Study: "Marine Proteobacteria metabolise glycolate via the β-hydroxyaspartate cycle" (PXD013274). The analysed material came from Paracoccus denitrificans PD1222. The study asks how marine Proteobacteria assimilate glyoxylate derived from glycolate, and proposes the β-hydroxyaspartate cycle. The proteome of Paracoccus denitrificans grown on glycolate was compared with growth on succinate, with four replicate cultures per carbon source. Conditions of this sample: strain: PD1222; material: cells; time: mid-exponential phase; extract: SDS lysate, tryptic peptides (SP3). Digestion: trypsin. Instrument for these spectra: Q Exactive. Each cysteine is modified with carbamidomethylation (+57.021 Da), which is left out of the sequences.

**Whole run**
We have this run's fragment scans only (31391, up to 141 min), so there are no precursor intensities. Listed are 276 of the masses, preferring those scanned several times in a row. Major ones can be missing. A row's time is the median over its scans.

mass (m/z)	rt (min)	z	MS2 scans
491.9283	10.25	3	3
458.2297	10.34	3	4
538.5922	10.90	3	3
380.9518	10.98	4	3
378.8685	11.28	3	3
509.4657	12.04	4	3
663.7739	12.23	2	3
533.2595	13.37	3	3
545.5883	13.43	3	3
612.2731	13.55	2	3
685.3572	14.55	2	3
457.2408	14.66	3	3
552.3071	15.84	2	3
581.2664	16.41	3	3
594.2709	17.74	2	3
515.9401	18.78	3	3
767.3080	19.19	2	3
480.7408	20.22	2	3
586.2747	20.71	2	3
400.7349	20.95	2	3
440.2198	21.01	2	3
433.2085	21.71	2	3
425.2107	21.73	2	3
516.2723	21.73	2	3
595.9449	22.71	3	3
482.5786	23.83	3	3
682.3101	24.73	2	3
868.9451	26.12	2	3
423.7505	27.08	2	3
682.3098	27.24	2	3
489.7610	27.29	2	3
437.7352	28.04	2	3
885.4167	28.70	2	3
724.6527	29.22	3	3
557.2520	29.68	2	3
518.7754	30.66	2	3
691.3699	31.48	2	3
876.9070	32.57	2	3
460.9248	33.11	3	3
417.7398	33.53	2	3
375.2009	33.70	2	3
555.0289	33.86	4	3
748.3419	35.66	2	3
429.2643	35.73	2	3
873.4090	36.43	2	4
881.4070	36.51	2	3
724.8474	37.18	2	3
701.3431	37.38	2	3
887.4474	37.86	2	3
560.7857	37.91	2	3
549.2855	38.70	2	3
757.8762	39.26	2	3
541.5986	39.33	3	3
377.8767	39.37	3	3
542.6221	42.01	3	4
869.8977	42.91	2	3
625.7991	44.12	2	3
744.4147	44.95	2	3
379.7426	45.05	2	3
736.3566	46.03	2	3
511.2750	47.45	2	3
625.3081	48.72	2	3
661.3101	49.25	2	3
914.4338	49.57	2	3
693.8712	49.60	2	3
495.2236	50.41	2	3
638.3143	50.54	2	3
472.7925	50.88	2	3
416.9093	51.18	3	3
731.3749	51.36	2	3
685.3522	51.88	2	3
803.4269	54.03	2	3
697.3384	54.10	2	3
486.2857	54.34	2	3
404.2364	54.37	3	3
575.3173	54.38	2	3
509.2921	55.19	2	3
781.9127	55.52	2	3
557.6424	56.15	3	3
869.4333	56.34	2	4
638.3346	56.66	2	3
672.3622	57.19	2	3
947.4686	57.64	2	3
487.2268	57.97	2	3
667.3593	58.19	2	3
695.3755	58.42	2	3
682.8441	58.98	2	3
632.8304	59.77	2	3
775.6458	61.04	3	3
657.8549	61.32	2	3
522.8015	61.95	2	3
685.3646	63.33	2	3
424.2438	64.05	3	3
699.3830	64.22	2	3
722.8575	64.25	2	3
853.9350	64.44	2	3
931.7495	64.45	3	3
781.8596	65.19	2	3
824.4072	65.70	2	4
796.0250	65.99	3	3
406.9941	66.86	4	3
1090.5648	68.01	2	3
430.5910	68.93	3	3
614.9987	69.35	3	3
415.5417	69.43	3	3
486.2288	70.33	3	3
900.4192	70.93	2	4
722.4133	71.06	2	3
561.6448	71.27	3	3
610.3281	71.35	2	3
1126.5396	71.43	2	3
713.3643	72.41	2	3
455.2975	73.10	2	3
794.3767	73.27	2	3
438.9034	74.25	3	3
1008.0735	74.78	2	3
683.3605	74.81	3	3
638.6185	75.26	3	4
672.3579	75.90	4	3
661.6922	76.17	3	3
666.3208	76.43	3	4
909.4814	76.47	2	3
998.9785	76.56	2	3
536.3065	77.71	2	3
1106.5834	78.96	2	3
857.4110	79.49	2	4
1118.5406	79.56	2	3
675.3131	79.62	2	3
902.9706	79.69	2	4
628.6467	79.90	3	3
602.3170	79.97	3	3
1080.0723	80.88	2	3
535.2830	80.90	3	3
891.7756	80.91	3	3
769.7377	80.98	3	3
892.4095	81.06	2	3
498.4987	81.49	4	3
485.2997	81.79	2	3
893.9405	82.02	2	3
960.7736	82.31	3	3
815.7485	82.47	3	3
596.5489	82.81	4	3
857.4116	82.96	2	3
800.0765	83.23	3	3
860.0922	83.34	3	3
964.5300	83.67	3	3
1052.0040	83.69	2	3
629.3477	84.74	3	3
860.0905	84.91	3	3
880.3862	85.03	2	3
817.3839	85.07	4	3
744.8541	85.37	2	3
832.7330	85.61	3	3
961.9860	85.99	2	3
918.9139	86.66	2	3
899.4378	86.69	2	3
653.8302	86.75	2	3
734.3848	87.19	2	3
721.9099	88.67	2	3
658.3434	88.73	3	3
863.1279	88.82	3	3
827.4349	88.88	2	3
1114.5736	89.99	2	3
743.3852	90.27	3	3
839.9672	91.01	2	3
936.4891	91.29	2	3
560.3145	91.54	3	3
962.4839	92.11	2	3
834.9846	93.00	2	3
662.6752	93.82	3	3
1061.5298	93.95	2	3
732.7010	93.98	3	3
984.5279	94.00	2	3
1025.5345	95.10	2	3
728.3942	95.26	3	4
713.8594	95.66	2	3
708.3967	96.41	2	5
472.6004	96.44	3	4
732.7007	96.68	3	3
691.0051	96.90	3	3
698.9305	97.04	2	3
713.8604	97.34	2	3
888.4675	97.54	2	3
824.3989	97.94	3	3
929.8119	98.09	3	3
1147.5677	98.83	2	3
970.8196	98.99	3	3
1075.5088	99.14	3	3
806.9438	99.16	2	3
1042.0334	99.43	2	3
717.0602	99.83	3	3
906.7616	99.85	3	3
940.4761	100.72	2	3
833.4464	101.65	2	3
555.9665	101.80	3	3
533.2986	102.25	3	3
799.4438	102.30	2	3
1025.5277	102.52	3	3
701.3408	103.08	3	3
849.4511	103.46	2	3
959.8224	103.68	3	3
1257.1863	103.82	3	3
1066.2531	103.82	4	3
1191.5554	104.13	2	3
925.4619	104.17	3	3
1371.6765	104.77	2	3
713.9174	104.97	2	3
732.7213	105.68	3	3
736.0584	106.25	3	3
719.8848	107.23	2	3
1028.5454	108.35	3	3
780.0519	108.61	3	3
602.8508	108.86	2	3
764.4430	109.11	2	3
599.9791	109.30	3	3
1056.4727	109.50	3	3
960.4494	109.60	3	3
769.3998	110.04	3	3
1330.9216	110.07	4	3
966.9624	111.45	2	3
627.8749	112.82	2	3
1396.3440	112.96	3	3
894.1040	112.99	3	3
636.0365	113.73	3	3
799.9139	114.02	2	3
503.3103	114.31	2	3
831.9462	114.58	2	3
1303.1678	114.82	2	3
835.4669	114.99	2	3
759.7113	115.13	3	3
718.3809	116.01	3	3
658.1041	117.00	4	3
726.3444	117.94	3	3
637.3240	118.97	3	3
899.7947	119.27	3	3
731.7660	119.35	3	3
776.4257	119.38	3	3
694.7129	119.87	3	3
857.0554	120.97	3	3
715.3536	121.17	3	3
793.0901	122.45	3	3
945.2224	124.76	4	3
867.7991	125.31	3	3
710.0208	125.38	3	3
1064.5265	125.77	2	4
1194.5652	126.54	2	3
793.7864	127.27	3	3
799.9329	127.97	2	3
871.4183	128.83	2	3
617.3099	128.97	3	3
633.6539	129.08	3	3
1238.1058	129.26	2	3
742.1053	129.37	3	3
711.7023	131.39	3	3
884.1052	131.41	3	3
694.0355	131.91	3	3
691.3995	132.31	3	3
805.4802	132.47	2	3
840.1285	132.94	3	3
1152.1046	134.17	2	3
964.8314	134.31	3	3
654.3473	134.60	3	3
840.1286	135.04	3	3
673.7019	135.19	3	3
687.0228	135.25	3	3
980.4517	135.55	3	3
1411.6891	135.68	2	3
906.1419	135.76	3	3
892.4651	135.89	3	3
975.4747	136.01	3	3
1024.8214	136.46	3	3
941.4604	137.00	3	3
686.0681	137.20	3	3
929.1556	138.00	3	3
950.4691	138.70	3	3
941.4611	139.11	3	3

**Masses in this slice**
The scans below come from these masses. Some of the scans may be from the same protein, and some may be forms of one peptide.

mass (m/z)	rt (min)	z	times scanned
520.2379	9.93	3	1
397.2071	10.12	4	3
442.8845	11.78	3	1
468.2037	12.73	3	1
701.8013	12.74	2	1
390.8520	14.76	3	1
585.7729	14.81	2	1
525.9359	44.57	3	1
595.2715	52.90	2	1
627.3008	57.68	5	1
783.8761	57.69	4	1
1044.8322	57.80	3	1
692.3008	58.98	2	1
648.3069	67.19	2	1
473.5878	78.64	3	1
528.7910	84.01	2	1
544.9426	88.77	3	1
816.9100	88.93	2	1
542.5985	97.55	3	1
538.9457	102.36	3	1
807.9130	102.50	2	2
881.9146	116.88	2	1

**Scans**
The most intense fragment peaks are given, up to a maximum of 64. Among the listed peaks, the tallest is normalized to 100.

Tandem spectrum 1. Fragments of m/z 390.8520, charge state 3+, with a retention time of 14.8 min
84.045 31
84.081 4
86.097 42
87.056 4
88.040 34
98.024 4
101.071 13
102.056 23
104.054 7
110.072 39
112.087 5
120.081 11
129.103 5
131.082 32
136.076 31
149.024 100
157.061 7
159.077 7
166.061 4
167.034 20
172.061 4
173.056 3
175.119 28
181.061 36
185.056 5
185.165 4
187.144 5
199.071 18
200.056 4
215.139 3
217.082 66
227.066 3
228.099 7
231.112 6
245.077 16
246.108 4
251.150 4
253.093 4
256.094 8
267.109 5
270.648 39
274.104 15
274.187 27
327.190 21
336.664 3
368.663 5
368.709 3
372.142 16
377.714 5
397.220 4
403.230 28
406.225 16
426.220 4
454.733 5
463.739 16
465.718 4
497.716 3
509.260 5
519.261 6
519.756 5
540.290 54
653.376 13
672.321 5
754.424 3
Fragment matches: 175.119 [y1 +R] | 274.187 [y2 +V] | 403.230 [y3 +E] | 540.290 [y4 +H] | 270.648 [y4^2+] | 653.376 [y5 +I] | 327.190 [y5^2+] | 754.424 [y6 +T] | 377.714 [y6^2+] | 406.225 [y7^2+ +G] | 463.739 [y8^2+ +D] | 245.077 [b2 +DE] | 368.709 [y6-H2O^2+] | 397.220 [y7-H2O^2+] | 454.733 [y8-H2O^2+] | 227.066 [b2-H2O] | 88.040 [a1] | 217.082 [a2] | 131.082 [internal GT-CO] | 159.077 [internal GT] | 173.056 [internal DG] | 187.144 [internal TI-CO] | 215.139 [internal TI] | 251.150 [internal IH] | 256.094 [internal DGT-H2O] | 267.109 [internal HE] | 274.104 [internal DGT] | 84.045 [imm E-H2O] | 86.097 [imm L/I] | 102.056 [imm E] | 110.072 [imm H] | 112.087 [imm R-NH3]
Sequence: DEDGTIHEVR
Conf.: confident, 99%

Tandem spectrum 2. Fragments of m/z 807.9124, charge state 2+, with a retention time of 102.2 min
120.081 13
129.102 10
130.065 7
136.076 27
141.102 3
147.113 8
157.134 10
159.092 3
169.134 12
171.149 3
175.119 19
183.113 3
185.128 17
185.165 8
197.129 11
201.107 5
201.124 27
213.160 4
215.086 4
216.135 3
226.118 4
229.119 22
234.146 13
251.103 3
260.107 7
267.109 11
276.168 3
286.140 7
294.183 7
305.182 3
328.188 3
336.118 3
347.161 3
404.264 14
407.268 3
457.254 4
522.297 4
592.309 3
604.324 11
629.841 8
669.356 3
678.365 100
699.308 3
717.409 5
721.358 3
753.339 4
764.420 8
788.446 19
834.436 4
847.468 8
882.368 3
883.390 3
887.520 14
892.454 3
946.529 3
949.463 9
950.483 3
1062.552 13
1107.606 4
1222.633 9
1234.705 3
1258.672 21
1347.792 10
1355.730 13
Fragment matches: 147.113 [y1 +K] | 234.146 [y2 +S] | 305.182 [y3 +A] | 592.309 [y5 +WT] | 721.358 [y6 +E] | 834.436 [y7 +L] | 949.463 [y8 +D] | 1062.552 [y9 +L] | 1258.672 [y11 +PV] | 629.841 [y11^2+] | 1355.730 [y12 +P] | 678.365 [y12^2+] | 260.107 [b3 +GAM] | 129.102 [y1-H2O] | 216.135 [y2-H2O] | 669.356 [y12-H2O^2+] | 294.183 [internal PPV] | 328.188 [internal VLD] | 407.268 [internal PPVL] | 522.297 [internal PPVLD] | 159.092 [imm W]
Sequence: GAMPPVLDLEWTASK
Conf.: confident, 99%

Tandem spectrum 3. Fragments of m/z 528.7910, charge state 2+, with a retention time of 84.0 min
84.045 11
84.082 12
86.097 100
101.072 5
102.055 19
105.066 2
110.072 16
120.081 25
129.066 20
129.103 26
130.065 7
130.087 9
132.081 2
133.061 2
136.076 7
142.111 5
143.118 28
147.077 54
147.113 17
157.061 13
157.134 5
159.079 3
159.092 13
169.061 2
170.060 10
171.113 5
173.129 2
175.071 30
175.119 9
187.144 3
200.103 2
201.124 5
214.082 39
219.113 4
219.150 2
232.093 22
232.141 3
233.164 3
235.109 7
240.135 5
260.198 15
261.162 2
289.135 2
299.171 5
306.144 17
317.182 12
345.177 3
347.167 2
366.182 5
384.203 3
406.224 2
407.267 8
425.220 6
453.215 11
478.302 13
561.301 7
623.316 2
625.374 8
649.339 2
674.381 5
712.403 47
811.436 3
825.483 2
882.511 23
Fragment matches: 147.113 [y1 +K] | 260.198 [y2 +I] | 407.267 [y3 +F] | 478.302 [y4 +A] | 625.374 [y5 +F] | 712.403 [y6 +S] | 825.483 [y7 +I] | 882.511 [y8 +G] | 175.071 [b2 +SS] | 232.093 [b3 +G] | 345.177 [b4 +I] | 129.103 [y1-H2O] | 130.087 [y1-NH3] | 157.061 [b2-H2O] | 214.082 [b3-H2O] | 147.077 [a2] | 317.182 [a4] | 143.118 [internal GI-CO] | 171.113 [internal GI] | 173.129 [internal IS-CO] | 201.124 [internal IS] | 219.113 [internal FA] | 233.164 [internal FI-CO] | 235.109 [internal SF] | 261.162 [internal FI] | 306.144 [internal SFA] | 366.182 [internal FAF] | 453.215 [internal SFAF] | 84.082 [imm K-NH3] | 86.097 [imm L/I] | 120.081 [imm F]
Sequence: SSGISFAFIK
Conf.: confident, 99%

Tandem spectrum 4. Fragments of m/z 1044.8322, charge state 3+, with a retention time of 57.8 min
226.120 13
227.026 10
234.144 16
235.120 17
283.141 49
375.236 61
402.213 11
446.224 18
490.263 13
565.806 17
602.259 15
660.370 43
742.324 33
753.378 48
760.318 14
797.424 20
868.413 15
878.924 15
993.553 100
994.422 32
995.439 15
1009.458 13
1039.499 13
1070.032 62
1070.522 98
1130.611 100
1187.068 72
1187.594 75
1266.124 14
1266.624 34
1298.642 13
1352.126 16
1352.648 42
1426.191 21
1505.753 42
Fragment matches: 375.236 [y3 +ISR] | 490.263 [y4 +D] | 660.370 [y6 +GI] | 797.424 [y7 +H] | 993.553 [y9 +PV] | 1130.611 [y10 +H] | 565.806 [y10^2+] | 1505.753 [y13 +PYD] | 753.378 [y13^2+] | 878.924 [y16^2+ +GGH] | 1070.032 [y19^2+ +PWV] | 1187.068 [y21^2+ +PH] | 1266.124 [y23^2+ +SA] | 1352.126 [y25^2+ +GD] | 283.141 [b3 +GPQ] | 602.259 [b6 +FGD] | 760.318 [b8 +SA] | 742.324 [b8-H2O] | 226.120 [internal PQ] | 235.120 [internal PH] | 1266.624 [y23^2+ iso1]
Sequence: GPQFGDSAPHPWVGGHPYDHPVHGIDISR
Conf.: fairly confident, 90%

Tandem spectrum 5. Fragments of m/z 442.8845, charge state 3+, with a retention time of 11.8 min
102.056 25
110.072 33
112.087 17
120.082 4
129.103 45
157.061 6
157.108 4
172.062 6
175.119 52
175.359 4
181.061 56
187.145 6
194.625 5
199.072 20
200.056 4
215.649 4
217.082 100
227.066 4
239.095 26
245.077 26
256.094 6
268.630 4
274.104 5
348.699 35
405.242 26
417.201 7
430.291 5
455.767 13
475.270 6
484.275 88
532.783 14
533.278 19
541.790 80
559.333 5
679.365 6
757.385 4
Relative to scan 1, this peptide measures about 156.10 Da heavier. Recurring here: scan 1's b2 and y1. Moved by the same mass, divided by the ion's charge: that scan's y2 to 430.291 (y3 here), y3 to 559.333 (y4 here), y4^2+ to 348.699 (y5^2+ here), y5^2+ to 405.242 (y6^2+ here), y6^2+ to 455.767 (y7^2+ here).
Fragment matches: 175.119 [y1 +R] | 430.291 [y3 +VR] | 215.649 [y3^2+] | 559.333 [y4 +E] | 348.699 [y5^2+ +H] | 405.242 [y6^2+ +I] | 455.767 [y7^2+ +T] | 484.275 [y8^2+ +G] | 541.790 [y9^2+ +D] | 245.077 [b2 +DE] | 157.108 [y1-H2O] | 679.365 [y5-NH3] | 475.270 [y8-H2O^2+] | 532.783 [y9-H2O^2+] | 533.278 [y9-NH3^2+] | 227.066 [b2-H2O] | 217.082 [a2] | 256.094 [internal DGT-H2O] | 274.104 [internal DGT] | 102.056 [imm E] | 110.072 [imm H] | 112.087 [imm R-NH3]
Sequence: DEDGTIHEVRR
Conf.: confident, 99%

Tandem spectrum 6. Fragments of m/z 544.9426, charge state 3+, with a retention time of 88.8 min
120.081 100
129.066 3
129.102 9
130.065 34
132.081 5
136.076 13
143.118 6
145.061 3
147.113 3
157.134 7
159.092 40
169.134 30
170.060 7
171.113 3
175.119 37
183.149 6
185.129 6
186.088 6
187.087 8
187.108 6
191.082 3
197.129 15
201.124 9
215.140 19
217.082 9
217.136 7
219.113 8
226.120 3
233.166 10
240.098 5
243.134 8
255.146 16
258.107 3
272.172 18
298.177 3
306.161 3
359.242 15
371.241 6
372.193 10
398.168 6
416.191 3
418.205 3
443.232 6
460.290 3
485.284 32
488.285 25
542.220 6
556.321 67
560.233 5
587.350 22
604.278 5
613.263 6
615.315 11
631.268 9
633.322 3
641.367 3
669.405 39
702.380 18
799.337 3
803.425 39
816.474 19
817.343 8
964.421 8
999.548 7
Fragment matches: 175.119 [y1 +R] | 272.172 [y2 +P] | 371.241 [y3 +V] | 485.284 [y4 +N] | 556.321 [y5 +A] | 669.405 [y6 +I] | 816.474 [y7 +F] | 145.061 [b2 +SG] | 560.233 [b6] | 631.268 [b7 +A] | 817.343 [b8 +W] | 964.421 [b9 +F] | 255.146 [y2-NH3] | 542.220 [b6-H2O] | 613.263 [b7-H2O] | 799.337 [b8-H2O] | 157.134 [internal IA-CO] | 169.134 [internal VP-CO] | 185.129 [internal IA] | 186.088 [internal AN] | 197.129 [internal VP] | 217.082 [internal SE] | 240.098 [internal EQ-H2O] | 258.107 [internal EQ] | 120.081 [imm F] | 159.092 [imm W]
Sequence: SGSEQAAWFIANVPR
Conf.: confident, 99%

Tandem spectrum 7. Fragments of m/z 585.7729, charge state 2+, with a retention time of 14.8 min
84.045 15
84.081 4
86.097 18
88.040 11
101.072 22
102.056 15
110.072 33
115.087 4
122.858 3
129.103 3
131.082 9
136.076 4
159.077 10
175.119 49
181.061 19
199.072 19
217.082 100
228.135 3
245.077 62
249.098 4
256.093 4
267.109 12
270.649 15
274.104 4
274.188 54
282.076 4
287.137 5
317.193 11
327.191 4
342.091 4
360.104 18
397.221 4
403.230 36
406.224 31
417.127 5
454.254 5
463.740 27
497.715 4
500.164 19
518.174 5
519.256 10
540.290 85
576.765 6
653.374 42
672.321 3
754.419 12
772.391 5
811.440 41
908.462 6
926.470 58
The same neutral mass as scan 1, in a different charge state and at about the same time. Recurring here: scan 1's y2, y3, y4, y5, y5^2+, y6, y7^2+ and y8^2+.
Fragment matches: 175.119 [y1 +R] | 274.188 [y2 +V] | 403.230 [y3 +E] | 540.290 [y4 +H] | 653.374 [y5 +I] | 327.191 [y5^2+] | 754.419 [y6 +T] | 811.440 [y7 +G] | 406.224 [y7^2+] | 926.470 [y8 +D] | 463.740 [y8^2+] | 245.077 [b2 +DE] | 360.104 [b3 +D] | 417.127 [b4 +G] | 518.174 [b5 +T] | 397.221 [y7-H2O^2+] | 908.462 [y8-H2O] | 519.256 [y9-H2O^2+] | 342.091 [b3-H2O] | 500.164 [b5-H2O] | 88.040 [a1] | 217.082 [a2] | 576.765 [parent-H2O^2+] | 131.082 [internal GT-CO] | 159.077 [internal GT] | 249.098 [internal HE-H2O] | 256.093 [internal DGT-H2O] | 267.109 [internal HE] | 274.104 [internal DGT] | 84.045 [imm E-H2O] | 86.097 [imm L/I] | 102.056 [imm E] | 110.072 [imm H]
Sequence: DEDGTIHEVR
Conf.: confident, 99%

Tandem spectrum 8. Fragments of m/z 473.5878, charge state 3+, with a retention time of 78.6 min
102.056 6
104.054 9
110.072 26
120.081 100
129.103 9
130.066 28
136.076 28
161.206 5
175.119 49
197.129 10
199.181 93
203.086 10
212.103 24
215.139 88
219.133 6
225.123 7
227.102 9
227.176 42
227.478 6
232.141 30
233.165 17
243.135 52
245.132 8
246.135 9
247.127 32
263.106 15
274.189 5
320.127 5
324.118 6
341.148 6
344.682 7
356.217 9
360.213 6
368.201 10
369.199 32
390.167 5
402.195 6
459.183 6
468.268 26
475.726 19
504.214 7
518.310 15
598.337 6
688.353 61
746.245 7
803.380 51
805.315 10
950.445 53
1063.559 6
Fragment matches: 175.119 [y1 +R] | 232.141 [y2 +G] | 369.199 [y3 +H] | 468.268 [y4 +V] | 688.353 [y6 +GY] | 344.682 [y6^2+] | 803.380 [y7 +D] | 402.195 [y7^2+] | 950.445 [y8 +F] | 475.726 [y8^2+] | 227.176 [b2 +IL] | 356.217 [b3 +E] | 199.181 [a2] | 215.139 [internal LE-CO] | 225.123 [internal LE-H2O] | 243.135 [internal LE] | 320.127 [internal FDG] | 102.056 [imm E] | 110.072 [imm H] | 120.081 [imm F] | 136.076 [imm Y]
Sequence: ILEIFDGYVHGR
Conf.: confident, 99%

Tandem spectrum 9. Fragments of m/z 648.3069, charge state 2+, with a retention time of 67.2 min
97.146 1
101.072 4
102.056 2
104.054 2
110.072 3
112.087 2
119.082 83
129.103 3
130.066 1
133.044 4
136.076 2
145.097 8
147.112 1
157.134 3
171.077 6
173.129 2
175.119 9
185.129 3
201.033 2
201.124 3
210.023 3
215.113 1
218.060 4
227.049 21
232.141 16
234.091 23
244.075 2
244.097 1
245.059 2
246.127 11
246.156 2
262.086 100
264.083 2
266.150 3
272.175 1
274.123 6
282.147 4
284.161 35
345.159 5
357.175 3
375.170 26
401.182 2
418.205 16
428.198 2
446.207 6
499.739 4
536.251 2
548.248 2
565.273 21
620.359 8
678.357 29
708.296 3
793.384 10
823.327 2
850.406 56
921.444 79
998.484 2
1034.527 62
Fragment matches: 175.119 [y1 +R] | 232.141 [y2 +G] | 418.205 [y4 +GE] | 565.273 [y5 +F] | 678.357 [y6 +I] | 793.384 [y7 +D] | 850.406 [y8 +G] | 921.444 [y9 +A] | 1034.527 [y10 +L] | 262.086 [b2 +TC] | 375.170 [b3 +L] | 446.207 [b4 +A] | 215.113 [y2-NH3] | 401.182 [y4-NH3] | 548.248 [y5-NH3] | 244.075 [b2-H2O] | 428.198 [b4-H2O] | 234.091 [a2] | 157.134 [internal LA-CO] | 185.129 [internal LA] | 246.127 [internal CL-CO] | 274.123 [internal CL] | 345.159 [internal CLA] | 357.175 [internal LAGD] | 102.056 [imm E] | 112.087 [imm R-NH3] | 133.044 [imm C(cam)]
Sequence: TCLAGDIFGEGR
Conf.: confident, 99%

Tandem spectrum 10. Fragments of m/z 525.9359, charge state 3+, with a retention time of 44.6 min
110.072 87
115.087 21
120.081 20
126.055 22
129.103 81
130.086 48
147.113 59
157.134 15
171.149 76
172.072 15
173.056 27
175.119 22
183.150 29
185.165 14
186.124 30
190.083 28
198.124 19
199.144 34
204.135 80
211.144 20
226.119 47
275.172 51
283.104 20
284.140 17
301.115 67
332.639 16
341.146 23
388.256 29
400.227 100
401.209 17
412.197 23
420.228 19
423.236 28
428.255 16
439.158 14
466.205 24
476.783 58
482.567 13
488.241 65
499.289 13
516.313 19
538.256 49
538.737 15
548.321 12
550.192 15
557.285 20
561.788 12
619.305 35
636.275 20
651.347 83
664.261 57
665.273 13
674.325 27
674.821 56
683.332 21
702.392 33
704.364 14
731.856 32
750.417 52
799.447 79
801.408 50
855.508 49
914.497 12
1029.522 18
Fragment matches: 147.113 [y1 +K] | 204.135 [y2 +G] | 275.172 [y3 +A] | 388.256 [y4 +I] | 516.313 [y5 +Q] | 702.392 [y6 +W] | 799.447 [y7 +P] | 400.227 [y7^2+] | 561.788 [y10^2+ +GEH] | 619.305 [y11^2+ +D] | 683.332 [y12^2+ +Q] | 731.856 [y13^2+ +P] | 488.241 [y13^3+] | 211.144 [b2 +LP] | 129.103 [y1-H2O] | 130.086 [y1-NH3] | 186.124 [y2-H2O] | 499.289 [y5-NH3] | 674.325 [y12-H2O^2+] | 674.821 [y12-NH3^2+] | 183.150 [a2] | 301.115 [internal QDG] | 341.146 [internal PQD] | 412.197 [internal PWQ] | 439.158 [internal DGEH] | 110.072 [imm H]
Sequence: LPQDGEHPWQIAGK
Conf.: confident, 99%

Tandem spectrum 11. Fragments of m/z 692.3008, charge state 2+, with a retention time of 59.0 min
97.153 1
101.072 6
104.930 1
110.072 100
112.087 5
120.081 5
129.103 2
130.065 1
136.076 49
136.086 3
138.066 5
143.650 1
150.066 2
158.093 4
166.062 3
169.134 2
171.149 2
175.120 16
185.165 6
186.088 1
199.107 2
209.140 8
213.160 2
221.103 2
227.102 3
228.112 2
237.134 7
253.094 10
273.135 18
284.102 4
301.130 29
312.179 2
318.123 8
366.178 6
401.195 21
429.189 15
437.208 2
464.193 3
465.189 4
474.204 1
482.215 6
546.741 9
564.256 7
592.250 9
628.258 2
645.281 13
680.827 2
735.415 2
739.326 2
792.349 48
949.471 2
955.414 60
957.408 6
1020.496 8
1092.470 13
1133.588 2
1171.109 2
Fragment matches: 175.120 [y1 +R] | 482.215 [y3 +FC] | 645.281 [y4 +Y] | 792.349 [y5 +F] | 955.414 [y6 +Y] | 1092.470 [y7 +H] | 546.741 [y7^2+] | 429.189 [b4] | 592.250 [b5 +Y] | 739.326 [b6 +F] | 158.093 [y1-NH3] | 318.123 [y2-NH3] | 465.189 [y3-NH3] | 628.258 [y4-NH3] | 101.072 [a2] | 401.195 [a4] | 564.256 [a5] | 273.135 [internal YH-CO] | 301.130 [internal YH] | 464.193 [internal YHY] | 474.204 [internal YFY] | 110.072 [imm H] | 112.087 [imm R-NH3] | 120.081 [imm F] | 136.076 [imm Y]
Sequence: GAYHYFYFCR
Conf.: confident, 99%

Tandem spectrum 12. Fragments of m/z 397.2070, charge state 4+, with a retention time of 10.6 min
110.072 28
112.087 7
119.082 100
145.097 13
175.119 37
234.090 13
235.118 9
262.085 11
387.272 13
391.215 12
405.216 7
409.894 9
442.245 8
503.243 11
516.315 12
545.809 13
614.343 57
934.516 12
Fragment matches: 175.119 [y1 +R] | 387.272 [y3 +VL] | 516.315 [y4 +E] | 934.516 [y8] | 545.809 [y9^2+ +R] | 614.343 [y10^2+ +H] | 409.894 [y10^3+] | 442.245 [y11^3+ +P] | 262.085 [b2 +TC] | 234.090 [a2] | 235.118 [internal PH] | 110.072 [imm H] | 112.087 [imm R-NH3]
Sequence: TCPHRPPSHEVLR
Conf.: confident, 99%

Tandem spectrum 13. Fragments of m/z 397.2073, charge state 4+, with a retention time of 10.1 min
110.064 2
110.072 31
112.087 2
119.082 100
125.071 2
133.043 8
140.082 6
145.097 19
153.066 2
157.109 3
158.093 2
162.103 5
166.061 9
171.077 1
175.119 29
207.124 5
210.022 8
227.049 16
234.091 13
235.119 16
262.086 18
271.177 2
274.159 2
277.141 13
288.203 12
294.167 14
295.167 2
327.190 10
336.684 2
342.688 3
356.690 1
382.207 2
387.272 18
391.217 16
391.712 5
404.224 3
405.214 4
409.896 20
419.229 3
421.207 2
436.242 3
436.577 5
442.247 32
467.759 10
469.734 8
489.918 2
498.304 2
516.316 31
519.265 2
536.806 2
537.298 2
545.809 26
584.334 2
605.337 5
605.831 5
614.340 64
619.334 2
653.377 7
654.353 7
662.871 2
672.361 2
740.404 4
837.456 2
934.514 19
Same precursor as scan 12. Recurring here: scan 12's y1, y3, y4, y8, y9^2+, y10^2+, y10^3+ and y11^3+.
Fragment matches: 175.119 [y1 +R] | 288.203 [y2 +L] | 387.272 [y3 +V] | 516.316 [y4 +E] | 653.377 [y5 +H] | 327.190 [y5^2+] | 740.404 [y6 +S] | 837.456 [y7 +P] | 419.229 [y7^2+] | 934.514 [y8 +P] | 467.759 [y8^2+] | 545.809 [y9^2+ +R] | 614.340 [y10^2+ +H] | 409.896 [y10^3+] | 662.871 [y11^2+ +P] | 442.247 [y11^3+] | 262.086 [b2 +TC] | 157.109 [y1-H2O] | 158.093 [y1-NH3] | 271.177 [y2-NH3] | 498.304 [y4-H2O] | 536.806 [y9-H2O^2+] | 537.298 [y9-NH3^2+] | 605.337 [y10-H2O^2+] | 605.831 [y10-NH3^2+] | 654.353 [y11-NH3^2+] | 234.091 [a2] | 207.124 [internal PH-CO] | 235.119 [internal PH] | 294.167 [internal HR] | 672.361 [internal PHRPPS] | 110.072 [imm H] | 112.087 [imm R-NH3] | 133.043 [imm C(cam)]
Sequence: TCPHRPPSHEVLR
Conf.: confident, 99%

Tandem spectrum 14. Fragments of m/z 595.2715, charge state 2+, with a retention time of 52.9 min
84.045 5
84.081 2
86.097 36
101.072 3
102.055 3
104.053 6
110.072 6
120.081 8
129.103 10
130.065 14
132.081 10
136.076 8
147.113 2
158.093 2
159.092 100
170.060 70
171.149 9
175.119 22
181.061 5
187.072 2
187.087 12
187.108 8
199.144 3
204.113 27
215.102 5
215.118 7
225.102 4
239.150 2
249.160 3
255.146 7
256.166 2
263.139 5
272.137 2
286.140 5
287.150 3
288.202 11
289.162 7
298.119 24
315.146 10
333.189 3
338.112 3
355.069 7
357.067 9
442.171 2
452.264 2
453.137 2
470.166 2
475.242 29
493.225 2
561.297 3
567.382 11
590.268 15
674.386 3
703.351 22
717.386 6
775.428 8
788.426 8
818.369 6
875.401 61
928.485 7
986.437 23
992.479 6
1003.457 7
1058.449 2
Fragment matches: 175.119 [y1 +R] | 289.162 [y2 +N] | 475.242 [y3 +W] | 590.268 [y4 +D] | 703.351 [y5 +I] | 875.401 [y7 +GD] | 1003.457 [y8 +Q] | 315.146 [b2 +WQ] | 158.093 [y1-NH3] | 272.137 [y2-NH3] | 986.437 [y8-NH3] | 493.225 [y8-H2O^2+] | 298.119 [b2-NH3] | 470.166 [b4-NH3] | 287.150 [a2] | 286.140 [internal GDI] | 84.045 [imm Q-NH3] | 86.097 [imm L/I] | 101.072 [imm Q] | 159.092 [imm W]
Sequence: WQGDIDWNR
Conf.: confident, 99%

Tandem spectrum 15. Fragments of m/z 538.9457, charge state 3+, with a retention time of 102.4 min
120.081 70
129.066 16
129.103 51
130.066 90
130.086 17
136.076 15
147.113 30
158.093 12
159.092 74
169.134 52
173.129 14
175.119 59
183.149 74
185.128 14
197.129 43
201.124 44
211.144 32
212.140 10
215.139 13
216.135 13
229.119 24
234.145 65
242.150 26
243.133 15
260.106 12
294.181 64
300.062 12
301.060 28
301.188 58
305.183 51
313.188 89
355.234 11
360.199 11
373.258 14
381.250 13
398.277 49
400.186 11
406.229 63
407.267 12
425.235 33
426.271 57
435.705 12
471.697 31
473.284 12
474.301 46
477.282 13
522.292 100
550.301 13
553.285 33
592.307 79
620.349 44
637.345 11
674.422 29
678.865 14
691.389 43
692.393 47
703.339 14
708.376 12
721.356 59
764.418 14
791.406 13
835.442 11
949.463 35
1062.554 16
The same neutral mass as scan 2, in a different charge state and at about the same time. Recurring here: scan 2's b3, y1, y2, y3, y5, y6, y8 and y9.
Fragment matches: 147.113 [y1 +K] | 234.145 [y2 +S] | 305.183 [y3 +A] | 406.229 [y4 +T] | 592.307 [y5 +W] | 721.356 [y6 +E] | 949.463 [y8 +DL] | 1062.554 [y9 +L] | 129.066 [b2 +GA] | 260.106 [b3 +M] | 553.285 [b6 +PPV] | 129.103 [y1-H2O] | 130.086 [y1-NH3] | 216.135 [y2-H2O] | 703.339 [y6-H2O] | 294.181 [internal PPV] | 407.267 [internal PPVL] | 522.292 [internal PPVLD] | 159.092 [imm W]
Sequence: GAMPPVLDLEWTASK
Conf.: confident, 99%

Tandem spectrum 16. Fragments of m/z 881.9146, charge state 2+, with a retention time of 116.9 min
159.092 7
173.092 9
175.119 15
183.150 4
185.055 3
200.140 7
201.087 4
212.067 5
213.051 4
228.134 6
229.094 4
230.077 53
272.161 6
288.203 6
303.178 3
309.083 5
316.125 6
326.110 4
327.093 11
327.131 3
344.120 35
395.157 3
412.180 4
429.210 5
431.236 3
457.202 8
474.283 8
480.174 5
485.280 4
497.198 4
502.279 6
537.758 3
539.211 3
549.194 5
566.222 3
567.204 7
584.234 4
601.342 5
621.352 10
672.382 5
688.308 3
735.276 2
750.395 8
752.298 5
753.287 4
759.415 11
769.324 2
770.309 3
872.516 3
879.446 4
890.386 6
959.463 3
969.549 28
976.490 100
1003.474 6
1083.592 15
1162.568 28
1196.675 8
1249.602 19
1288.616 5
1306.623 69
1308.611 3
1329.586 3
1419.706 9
Fragment matches: 175.119 [y1 +R] | 288.203 [y2 +L] | 474.283 [y3 +W] | 621.352 [y4 +F] | 750.395 [y5 +E] | 976.490 [y7 +PE] | 1162.568 [y8 +W] | 1249.602 [y9 +S] | 1306.623 [y10 +G] | 1419.706 [y11 +L] | 230.077 [b2 +DN] | 344.120 [b3 +N] | 457.202 [b4 +L] | 959.463 [y7-NH3] | 1288.616 [y10-H2O] | 212.067 [b2-H2O] | 213.051 [b2-NH3] | 326.110 [b3-H2O] | 327.093 [b3-NH3] | 497.198 [b5-NH3] | 584.234 [b6-NH3] | 769.324 [b7-H2O] | 770.309 [b7-NH3] | 316.125 [a3] | 429.210 [a4] | 200.140 [internal NL-CO] | 228.134 [internal NL] | 229.094 [internal NN] | 159.092 [imm W]
Sequence: DNNLGSWPEEFWLR
Conf.: confident, 99%
Probably mixed in: TAVAGGCAMAIAEGSVLNPLSAVAQGAR (3+, m/z 881.45): 173.092 [b2] | 272.161 [b3] | 303.178 [y3] | 431.236 [y4] | 601.342 [y6] | 672.382 [y7] | 688.308 [b8] | 759.415 [y8] | 890.386 [b10] | 969.549 [y10] | 1003.474 [b11] | 1083.592 [y11] | 1196.675 [y12]

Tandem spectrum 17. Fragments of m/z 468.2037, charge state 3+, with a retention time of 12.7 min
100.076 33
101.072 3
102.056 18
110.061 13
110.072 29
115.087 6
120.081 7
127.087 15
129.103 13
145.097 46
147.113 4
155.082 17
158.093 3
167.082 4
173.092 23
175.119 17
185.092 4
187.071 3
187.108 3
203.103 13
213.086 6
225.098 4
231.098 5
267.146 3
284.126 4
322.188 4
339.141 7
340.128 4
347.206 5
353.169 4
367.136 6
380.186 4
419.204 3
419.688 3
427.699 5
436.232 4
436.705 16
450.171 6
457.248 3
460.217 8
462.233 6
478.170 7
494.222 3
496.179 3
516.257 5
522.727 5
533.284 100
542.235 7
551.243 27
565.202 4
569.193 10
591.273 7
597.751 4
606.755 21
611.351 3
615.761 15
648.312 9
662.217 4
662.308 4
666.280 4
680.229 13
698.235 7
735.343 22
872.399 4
Fragment matches: 175.119 [y1 +R] | 322.188 [y2 +F] | 436.232 [y3 +N] | 533.284 [y4 +P] | 267.146 [y4^2+] | 648.312 [y5 +D] | 735.343 [y6 +S] | 872.399 [y7 +H] | 436.705 [y7^2+] | 494.222 [y8^2+ +D] | 522.727 [y9^2+ +G] | 551.243 [y10^2+ +G] | 615.761 [y11^2+ +E] | 666.280 [y12^2+ +T] | 173.092 [b2 +AT] | 158.093 [y1-NH3] | 419.204 [y3-NH3] | 516.257 [y4-NH3] | 427.699 [y7-H2O^2+] | 542.235 [y10-H2O^2+] | 606.755 [y11-H2O^2+] | 155.082 [b2-H2O] | 284.126 [b3-H2O] | 145.097 [a2] | 185.092 [internal DP-CO] | 187.071 [internal EG] | 203.103 [internal TE-CO] | 213.086 [internal DP] | 225.098 [internal HS] | 231.098 [internal TE] | 340.128 [internal DHS] | 367.136 [internal GGDH] | 102.056 [imm E] | 110.072 [imm H] | 120.081 [imm F]
Sequence: ATEGGDHSDPNFR
Conf.: confident, 99%

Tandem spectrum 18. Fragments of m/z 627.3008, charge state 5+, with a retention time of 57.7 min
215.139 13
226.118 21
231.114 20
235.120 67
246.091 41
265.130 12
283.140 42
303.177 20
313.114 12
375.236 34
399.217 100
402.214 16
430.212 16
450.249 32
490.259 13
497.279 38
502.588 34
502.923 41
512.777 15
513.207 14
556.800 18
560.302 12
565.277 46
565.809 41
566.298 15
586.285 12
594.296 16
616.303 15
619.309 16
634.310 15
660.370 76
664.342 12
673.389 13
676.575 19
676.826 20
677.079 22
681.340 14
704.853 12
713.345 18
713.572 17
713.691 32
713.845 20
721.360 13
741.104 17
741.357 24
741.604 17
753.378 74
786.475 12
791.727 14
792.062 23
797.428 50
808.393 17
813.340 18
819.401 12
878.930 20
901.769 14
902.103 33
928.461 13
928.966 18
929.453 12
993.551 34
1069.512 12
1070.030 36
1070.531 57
The same neutral mass as scan 4, in a different charge state and at about the same time. The peaks in common include scan 4's y4, y6, y7, y9, y10^2+, y13^2+, y16^2+ and y19^2+.
Fragment matches: 375.236 [y3 +ISR] | 490.259 [y4 +D] | 660.370 [y6 +GI] | 797.428 [y7 +H] | 399.217 [y7^2+] | 993.551 [y9 +PV] | 497.279 [y9^2+] | 565.809 [y10^2+ +H] | 704.853 [y12^2+ +YD] | 753.378 [y13^2+ +P] | 502.588 [y13^3+] | 878.930 [y16^2+ +GGH] | 586.285 [y16^3+] | 928.461 [y17^2+ +V] | 619.309 [y17^3+] | 681.340 [y18^3+ +W] | 1070.030 [y19^2+ +P] | 713.691 [y19^3+] | 791.727 [y21^3+ +PH] | 901.769 [y25^3+] | 283.140 [b3 +GPQ] | 430.212 [b4 +F] | 556.800 [y10-H2O^2+] | 265.130 [b3-H2O] | 402.214 [a4] | 226.118 [internal PQ] | 235.120 [internal PH] | 513.207 [internal HPYD] | 634.310 [internal PWVGGH] | 502.923 [y13^3+ iso1] | 792.062 [y21^3+ iso1] | 902.103 [y25^3+ iso1] | 928.966 [y17^2+ iso1] | 1070.531 [y19^2+ iso1]
Sequence: GPQFGDSAPHPWVGGHPYDHPVHGIDISR
Conf.: confident, 99%

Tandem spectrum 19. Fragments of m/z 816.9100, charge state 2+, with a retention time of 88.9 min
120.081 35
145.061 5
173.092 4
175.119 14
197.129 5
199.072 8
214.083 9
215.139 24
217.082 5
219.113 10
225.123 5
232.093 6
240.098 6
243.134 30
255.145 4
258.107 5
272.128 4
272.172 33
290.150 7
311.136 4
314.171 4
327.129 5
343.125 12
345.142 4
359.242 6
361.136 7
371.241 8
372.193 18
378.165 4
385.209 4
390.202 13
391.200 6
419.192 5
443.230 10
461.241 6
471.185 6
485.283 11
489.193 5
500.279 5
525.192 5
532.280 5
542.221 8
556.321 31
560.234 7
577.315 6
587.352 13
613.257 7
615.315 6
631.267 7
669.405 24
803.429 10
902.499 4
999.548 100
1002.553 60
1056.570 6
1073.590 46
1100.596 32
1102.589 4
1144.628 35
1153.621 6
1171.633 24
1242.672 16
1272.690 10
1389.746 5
The same neutral mass as scan 6, at another charge and at about the same time. Recurring here: scan 6's b6, b7, y1, y2, y3, y4, y5 and y6.
Fragment matches: 175.119 [y1 +R] | 272.172 [y2 +P] | 371.241 [y3 +V] | 485.283 [y4 +N] | 556.321 [y5 +A] | 669.405 [y6 +I] | 1002.553 [y8 +WF] | 1073.590 [y9 +A] | 1144.628 [y10 +A] | 1272.690 [y11 +Q] | 145.061 [b2 +SG] | 232.093 [b3 +S] | 361.136 [b4 +E] | 489.193 [b5 +Q] | 560.234 [b6 +A] | 631.267 [b7 +A] | 255.145 [y2-NH3] | 1056.570 [y9-NH3] | 214.083 [b3-H2O] | 343.125 [b4-H2O] | 471.185 [b5-H2O] | 542.221 [b6-H2O] | 613.257 [b7-H2O] | 197.129 [internal VP] | 199.072 [internal SE-H2O] | 217.082 [internal SE] | 240.098 [internal EQ-H2O] | 258.107 [internal EQ] | 327.129 [internal SEQ-H2O] | 345.142 [internal SEQ] | 120.081 [imm F]
Sequence: SGSEQAAWFIANVPR
Conf.: confident, 99%
Probably mixed in: ELFAATPVTDVEAIR (2+, m/z 816.44): 243.134 [b2] | 359.242 [y3] | 390.202 [b3] | 461.241 [b4] | 532.280 [b5] | 587.352 [y5] | 803.429 [y7] | 902.499 [y8] | 999.548 [y9] | 1100.596 [y10] | 1171.633 [y11] | 1242.672 [y12] | 1389.746 [y13]

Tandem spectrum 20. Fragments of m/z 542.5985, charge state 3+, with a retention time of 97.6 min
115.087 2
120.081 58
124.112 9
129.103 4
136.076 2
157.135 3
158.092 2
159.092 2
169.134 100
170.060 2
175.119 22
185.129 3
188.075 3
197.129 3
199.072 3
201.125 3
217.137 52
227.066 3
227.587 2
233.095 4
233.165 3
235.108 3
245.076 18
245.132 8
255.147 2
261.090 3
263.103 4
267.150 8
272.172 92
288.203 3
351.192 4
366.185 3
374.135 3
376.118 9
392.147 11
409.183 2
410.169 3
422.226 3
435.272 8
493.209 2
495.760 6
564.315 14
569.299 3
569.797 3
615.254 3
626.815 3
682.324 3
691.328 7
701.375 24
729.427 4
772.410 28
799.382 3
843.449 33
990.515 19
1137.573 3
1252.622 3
Fragment matches: 175.119 [y1 +R] | 288.203 [y2 +L] | 435.272 [y3 +F] | 564.315 [y4 +E] | 701.375 [y5 +H] | 351.192 [y5^2+] | 772.410 [y6 +A] | 843.449 [y7 +A] | 422.226 [y7^2+] | 990.515 [y8 +F] | 495.760 [y8^2+] | 1137.573 [y9 +F] | 569.299 [y9^2+] | 1252.622 [y10 +D] | 626.815 [y10^2+] | 691.328 [y11^2+ +E] | 245.132 [b2 +LM] | 158.092 [y1-NH3] | 682.324 [y11-H2O^2+] | 217.137 [a2] | 227.066 [internal ED-H2O] | 233.095 [internal ME-CO] | 235.108 [internal DF-CO] | 245.076 [internal ED] | 261.090 [internal ME] | 263.103 [internal DF] | 366.185 [internal FFA] | 374.135 [internal EDF-H2O] | 376.118 [internal MED] | 392.147 [internal EDF] | 409.183 [internal AAHE] | 410.169 [internal DFF] | 120.081 [imm F] | 569.797 [y9^2+ iso1]
Sequence: LMEDFFAAHEFLR
Conf.: confident, 99%

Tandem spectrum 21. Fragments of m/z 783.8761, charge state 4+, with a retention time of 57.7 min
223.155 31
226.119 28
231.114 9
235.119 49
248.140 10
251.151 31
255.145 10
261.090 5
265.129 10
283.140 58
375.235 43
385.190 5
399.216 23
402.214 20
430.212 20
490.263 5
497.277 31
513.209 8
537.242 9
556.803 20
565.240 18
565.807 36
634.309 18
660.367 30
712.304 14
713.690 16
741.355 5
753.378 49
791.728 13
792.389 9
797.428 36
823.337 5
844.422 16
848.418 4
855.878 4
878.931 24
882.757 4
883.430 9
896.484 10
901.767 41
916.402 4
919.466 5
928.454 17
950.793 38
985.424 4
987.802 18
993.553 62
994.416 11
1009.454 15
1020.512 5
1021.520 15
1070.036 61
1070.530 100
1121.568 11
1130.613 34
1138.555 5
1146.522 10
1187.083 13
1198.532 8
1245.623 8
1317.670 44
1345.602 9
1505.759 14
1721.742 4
The same neutral mass as scan 4, at another charge and at about the same time. Recurring here: scan 4's y9, y10, y10^2+, y13, y13^2+, y16^2+, y19^2+ and y21^2+.
Fragment matches: 375.235 [y3 +ISR] | 490.263 [y4 +D] | 660.367 [y6 +GI] | 797.428 [y7 +H] | 399.216 [y7^2+] | 896.484 [y8 +V] | 993.553 [y9 +P] | 497.277 [y9^2+] | 1130.613 [y10 +H] | 565.807 [y10^2+] | 1245.623 [y11 +D] | 1505.759 [y13 +PY] | 753.378 [y13^2+] | 878.931 [y16^2+ +GGH] | 928.454 [y17^2+ +V] | 1021.520 [y18^2+ +W] | 1070.036 [y19^2+ +P] | 713.690 [y19^3+] | 1138.555 [y20^2+ +H] | 1187.083 [y21^2+ +P] | 791.728 [y21^3+] | 844.422 [y23^3+ +SA] | 882.757 [y24^3+ +D] | 901.767 [y25^3+ +G] | 950.793 [y26^3+ +F] | 283.140 [b3 +GPQ] | 430.212 [b4 +F] | 556.803 [y10-H2O^2+] | 919.466 [y17-H2O^2+] | 265.129 [b3-H2O] | 537.242 [b11-H2O^2+] | 255.145 [a3] | 402.214 [a4] | 226.119 [internal PQ] | 235.119 [internal PH] | 513.209 [internal HPYD] | 634.309 [internal PWVGGH] | 1070.530 [y19^2+ iso1]
Sequence: GPQFGDSAPHPWVGGHPYDHPVHGIDISR
Conf.: confident, 99%

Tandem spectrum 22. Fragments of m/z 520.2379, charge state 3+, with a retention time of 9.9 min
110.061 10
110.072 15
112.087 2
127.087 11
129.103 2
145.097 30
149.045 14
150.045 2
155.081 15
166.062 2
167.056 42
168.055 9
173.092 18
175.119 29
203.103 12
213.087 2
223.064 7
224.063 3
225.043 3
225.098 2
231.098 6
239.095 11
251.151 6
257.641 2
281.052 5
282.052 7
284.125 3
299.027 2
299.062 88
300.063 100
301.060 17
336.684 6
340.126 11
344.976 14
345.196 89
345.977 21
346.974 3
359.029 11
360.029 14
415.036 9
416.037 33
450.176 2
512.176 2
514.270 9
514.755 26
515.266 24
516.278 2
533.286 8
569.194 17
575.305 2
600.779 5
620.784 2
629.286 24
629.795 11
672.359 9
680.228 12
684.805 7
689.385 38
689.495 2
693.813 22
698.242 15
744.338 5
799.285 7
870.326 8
Against scan 17, this peptide measures about 156.10 Da heavier. The peaks in common include that scan's b2 and y1. Moved by the same mass, divided by the ion's charge: scan 17's y4 to 689.385 (y5 here), y4^2+ to 345.196 (y5^2+ here), y7^2+ to 514.755 (y8^2+ here), y9^2+ to 600.779 (y10^2+ here), y10^2+ to 629.286 (y11^2+ here).
Fragment matches: 175.119 [y1 +R] | 689.385 [y5] | 345.196 [y5^2+] | 514.755 [y8^2+ +HSD] | 600.779 [y10^2+ +GD] | 629.286 [y11^2+ +G] | 693.813 [y12^2+ +E] | 744.338 [y13^2+ +T] | 173.092 [b2 +AT] | 870.326 [b9] | 575.305 [y4-NH3] | 672.359 [y5-NH3] | 336.684 [y5-NH3^2+] | 684.805 [y12-H2O^2+] | 155.081 [b2-H2O] | 284.125 [b3-H2O] | 145.097 [a2] | 340.126 [internal DHS] | 110.072 [imm H] | 112.087 [imm R-NH3]
Sequence: ATEGGDHSDPNFRR
Conf.: confident, 99%

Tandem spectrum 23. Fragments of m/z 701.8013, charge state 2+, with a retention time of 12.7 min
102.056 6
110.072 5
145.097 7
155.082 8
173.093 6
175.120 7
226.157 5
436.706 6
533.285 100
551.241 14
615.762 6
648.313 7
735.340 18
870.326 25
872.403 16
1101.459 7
Same neutral mass as scan 17, at another charge and at about the same time. Shared peaks include that scan's y1, y4, y5, y6, y7, y7^2+, y10^2+ and y11^2+.
Fragment matches: 175.120 [y1 +R] | 533.285 [y4 +PNF] | 648.313 [y5 +D] | 735.340 [y6 +S] | 872.403 [y7 +H] | 436.706 [y7^2+] | 551.241 [y10^2+ +GGD] | 615.762 [y11^2+ +E] | 173.093 [b2 +AT] | 870.326 [b9] | 155.082 [b2-H2O] | 145.097 [a2] | 102.056 [imm E] | 110.072 [imm H]
Sequence: ATEGGDHSDPNFR
Conf.: confident, 99%

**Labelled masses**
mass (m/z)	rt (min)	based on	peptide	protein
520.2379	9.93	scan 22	ATEGGDHSDPNFRR	Glycoside hydrolase, family 25 (A1B433)
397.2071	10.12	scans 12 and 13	TCPHRPPSHEVLR	Glycoside hydrolase, family 25 (A1B433)
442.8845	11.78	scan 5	DEDGTIHEVRR	Carboxynorspermidine/carboxyspermidine decarboxylase (A1B696)
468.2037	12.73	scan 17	ATEGGDHSDPNFR	Glycoside hydrolase, family 25 (A1B433)
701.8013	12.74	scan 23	ATEGGDHSDPNFR	Glycoside hydrolase, family 25 (A1B433)
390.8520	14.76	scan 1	DEDGTIHEVR	Carboxynorspermidine/carboxyspermidine decarboxylase (A1B696)
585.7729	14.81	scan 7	DEDGTIHEVR	Carboxynorspermidine/carboxyspermidine decarboxylase (A1B696)
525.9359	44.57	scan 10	LPQDGEHPWQIAGK	Carboxynorspermidine/carboxyspermidine decarboxylase (A1B696)
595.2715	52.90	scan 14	WQGDIDWNR	Glycoside hydrolase, family 25 (A1B433)
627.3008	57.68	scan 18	GPQFGDSAPHPWVGGHPYDHPVHGIDISR	Glycoside hydrolase, family 25 (A1B433)
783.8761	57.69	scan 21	GPQFGDSAPHPWVGGHPYDHPVHGIDISR	Glycoside hydrolase, family 25 (A1B433)
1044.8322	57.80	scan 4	GPQFGDSAPHPWVGGHPYDHPVHGIDISR	Glycoside hydrolase, family 25 (A1B433)
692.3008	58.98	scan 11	GAYHYFYFCR	Glycoside hydrolase, family 25 (A1B433)
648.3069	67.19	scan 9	TCLAGDIFGEGR	Carboxynorspermidine/carboxyspermidine decarboxylase (A1B696)
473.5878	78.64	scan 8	ILEIFDGYVHGR	Carboxymethylenebutenolidase (A1B003)
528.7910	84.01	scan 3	SSGISFAFIK	Glycoside hydrolase, family 25 (A1B433)
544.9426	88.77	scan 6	SGSEQAAWFIANVPR	Glycoside hydrolase, family 25 (A1B433)
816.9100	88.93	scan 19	SGSEQAAWFIANVPR	Glycoside hydrolase, family 25 (A1B433)
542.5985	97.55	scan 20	LMEDFFAAHEFLR	Carboxymethylenebutenolidase (A1B003)
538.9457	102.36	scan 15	GAMPPVLDLEWTASK	Glycoside hydrolase, family 25 (A1B433)
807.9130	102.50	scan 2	GAMPPVLDLEWTASK	Glycoside hydrolase, family 25 (A1B433)
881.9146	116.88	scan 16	DNNLGSWPEEFWLR	Glycoside hydrolase, family 25 (A1B433)

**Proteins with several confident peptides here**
- Scans 1, 5, 7, 9 and 10: 4 peptides of Carboxynorspermidine/carboxyspermidine decarboxylase (Pden_2956, A1B696). These scans cover residues 283-308 and 347-357 of its 368 residues.
- Scans 2, 3, 4, 6, 11, 12, 13, 14, 15, 16, 17, 18, 19, 21, 22 and 23: 10 peptides of Glycoside hydrolase, family 25 (Pden_2185, A1B433). These scans cover residues 35-72, 75-98, 111-135, 138-165 and 193-206 of its 260 residues.
- Scans 8 and 20: 2 peptides of Carboxymethylenebutenolidase (Pden_0735, A1B003). These scans cover residues 14-25 and 160-172 of its 296 residues.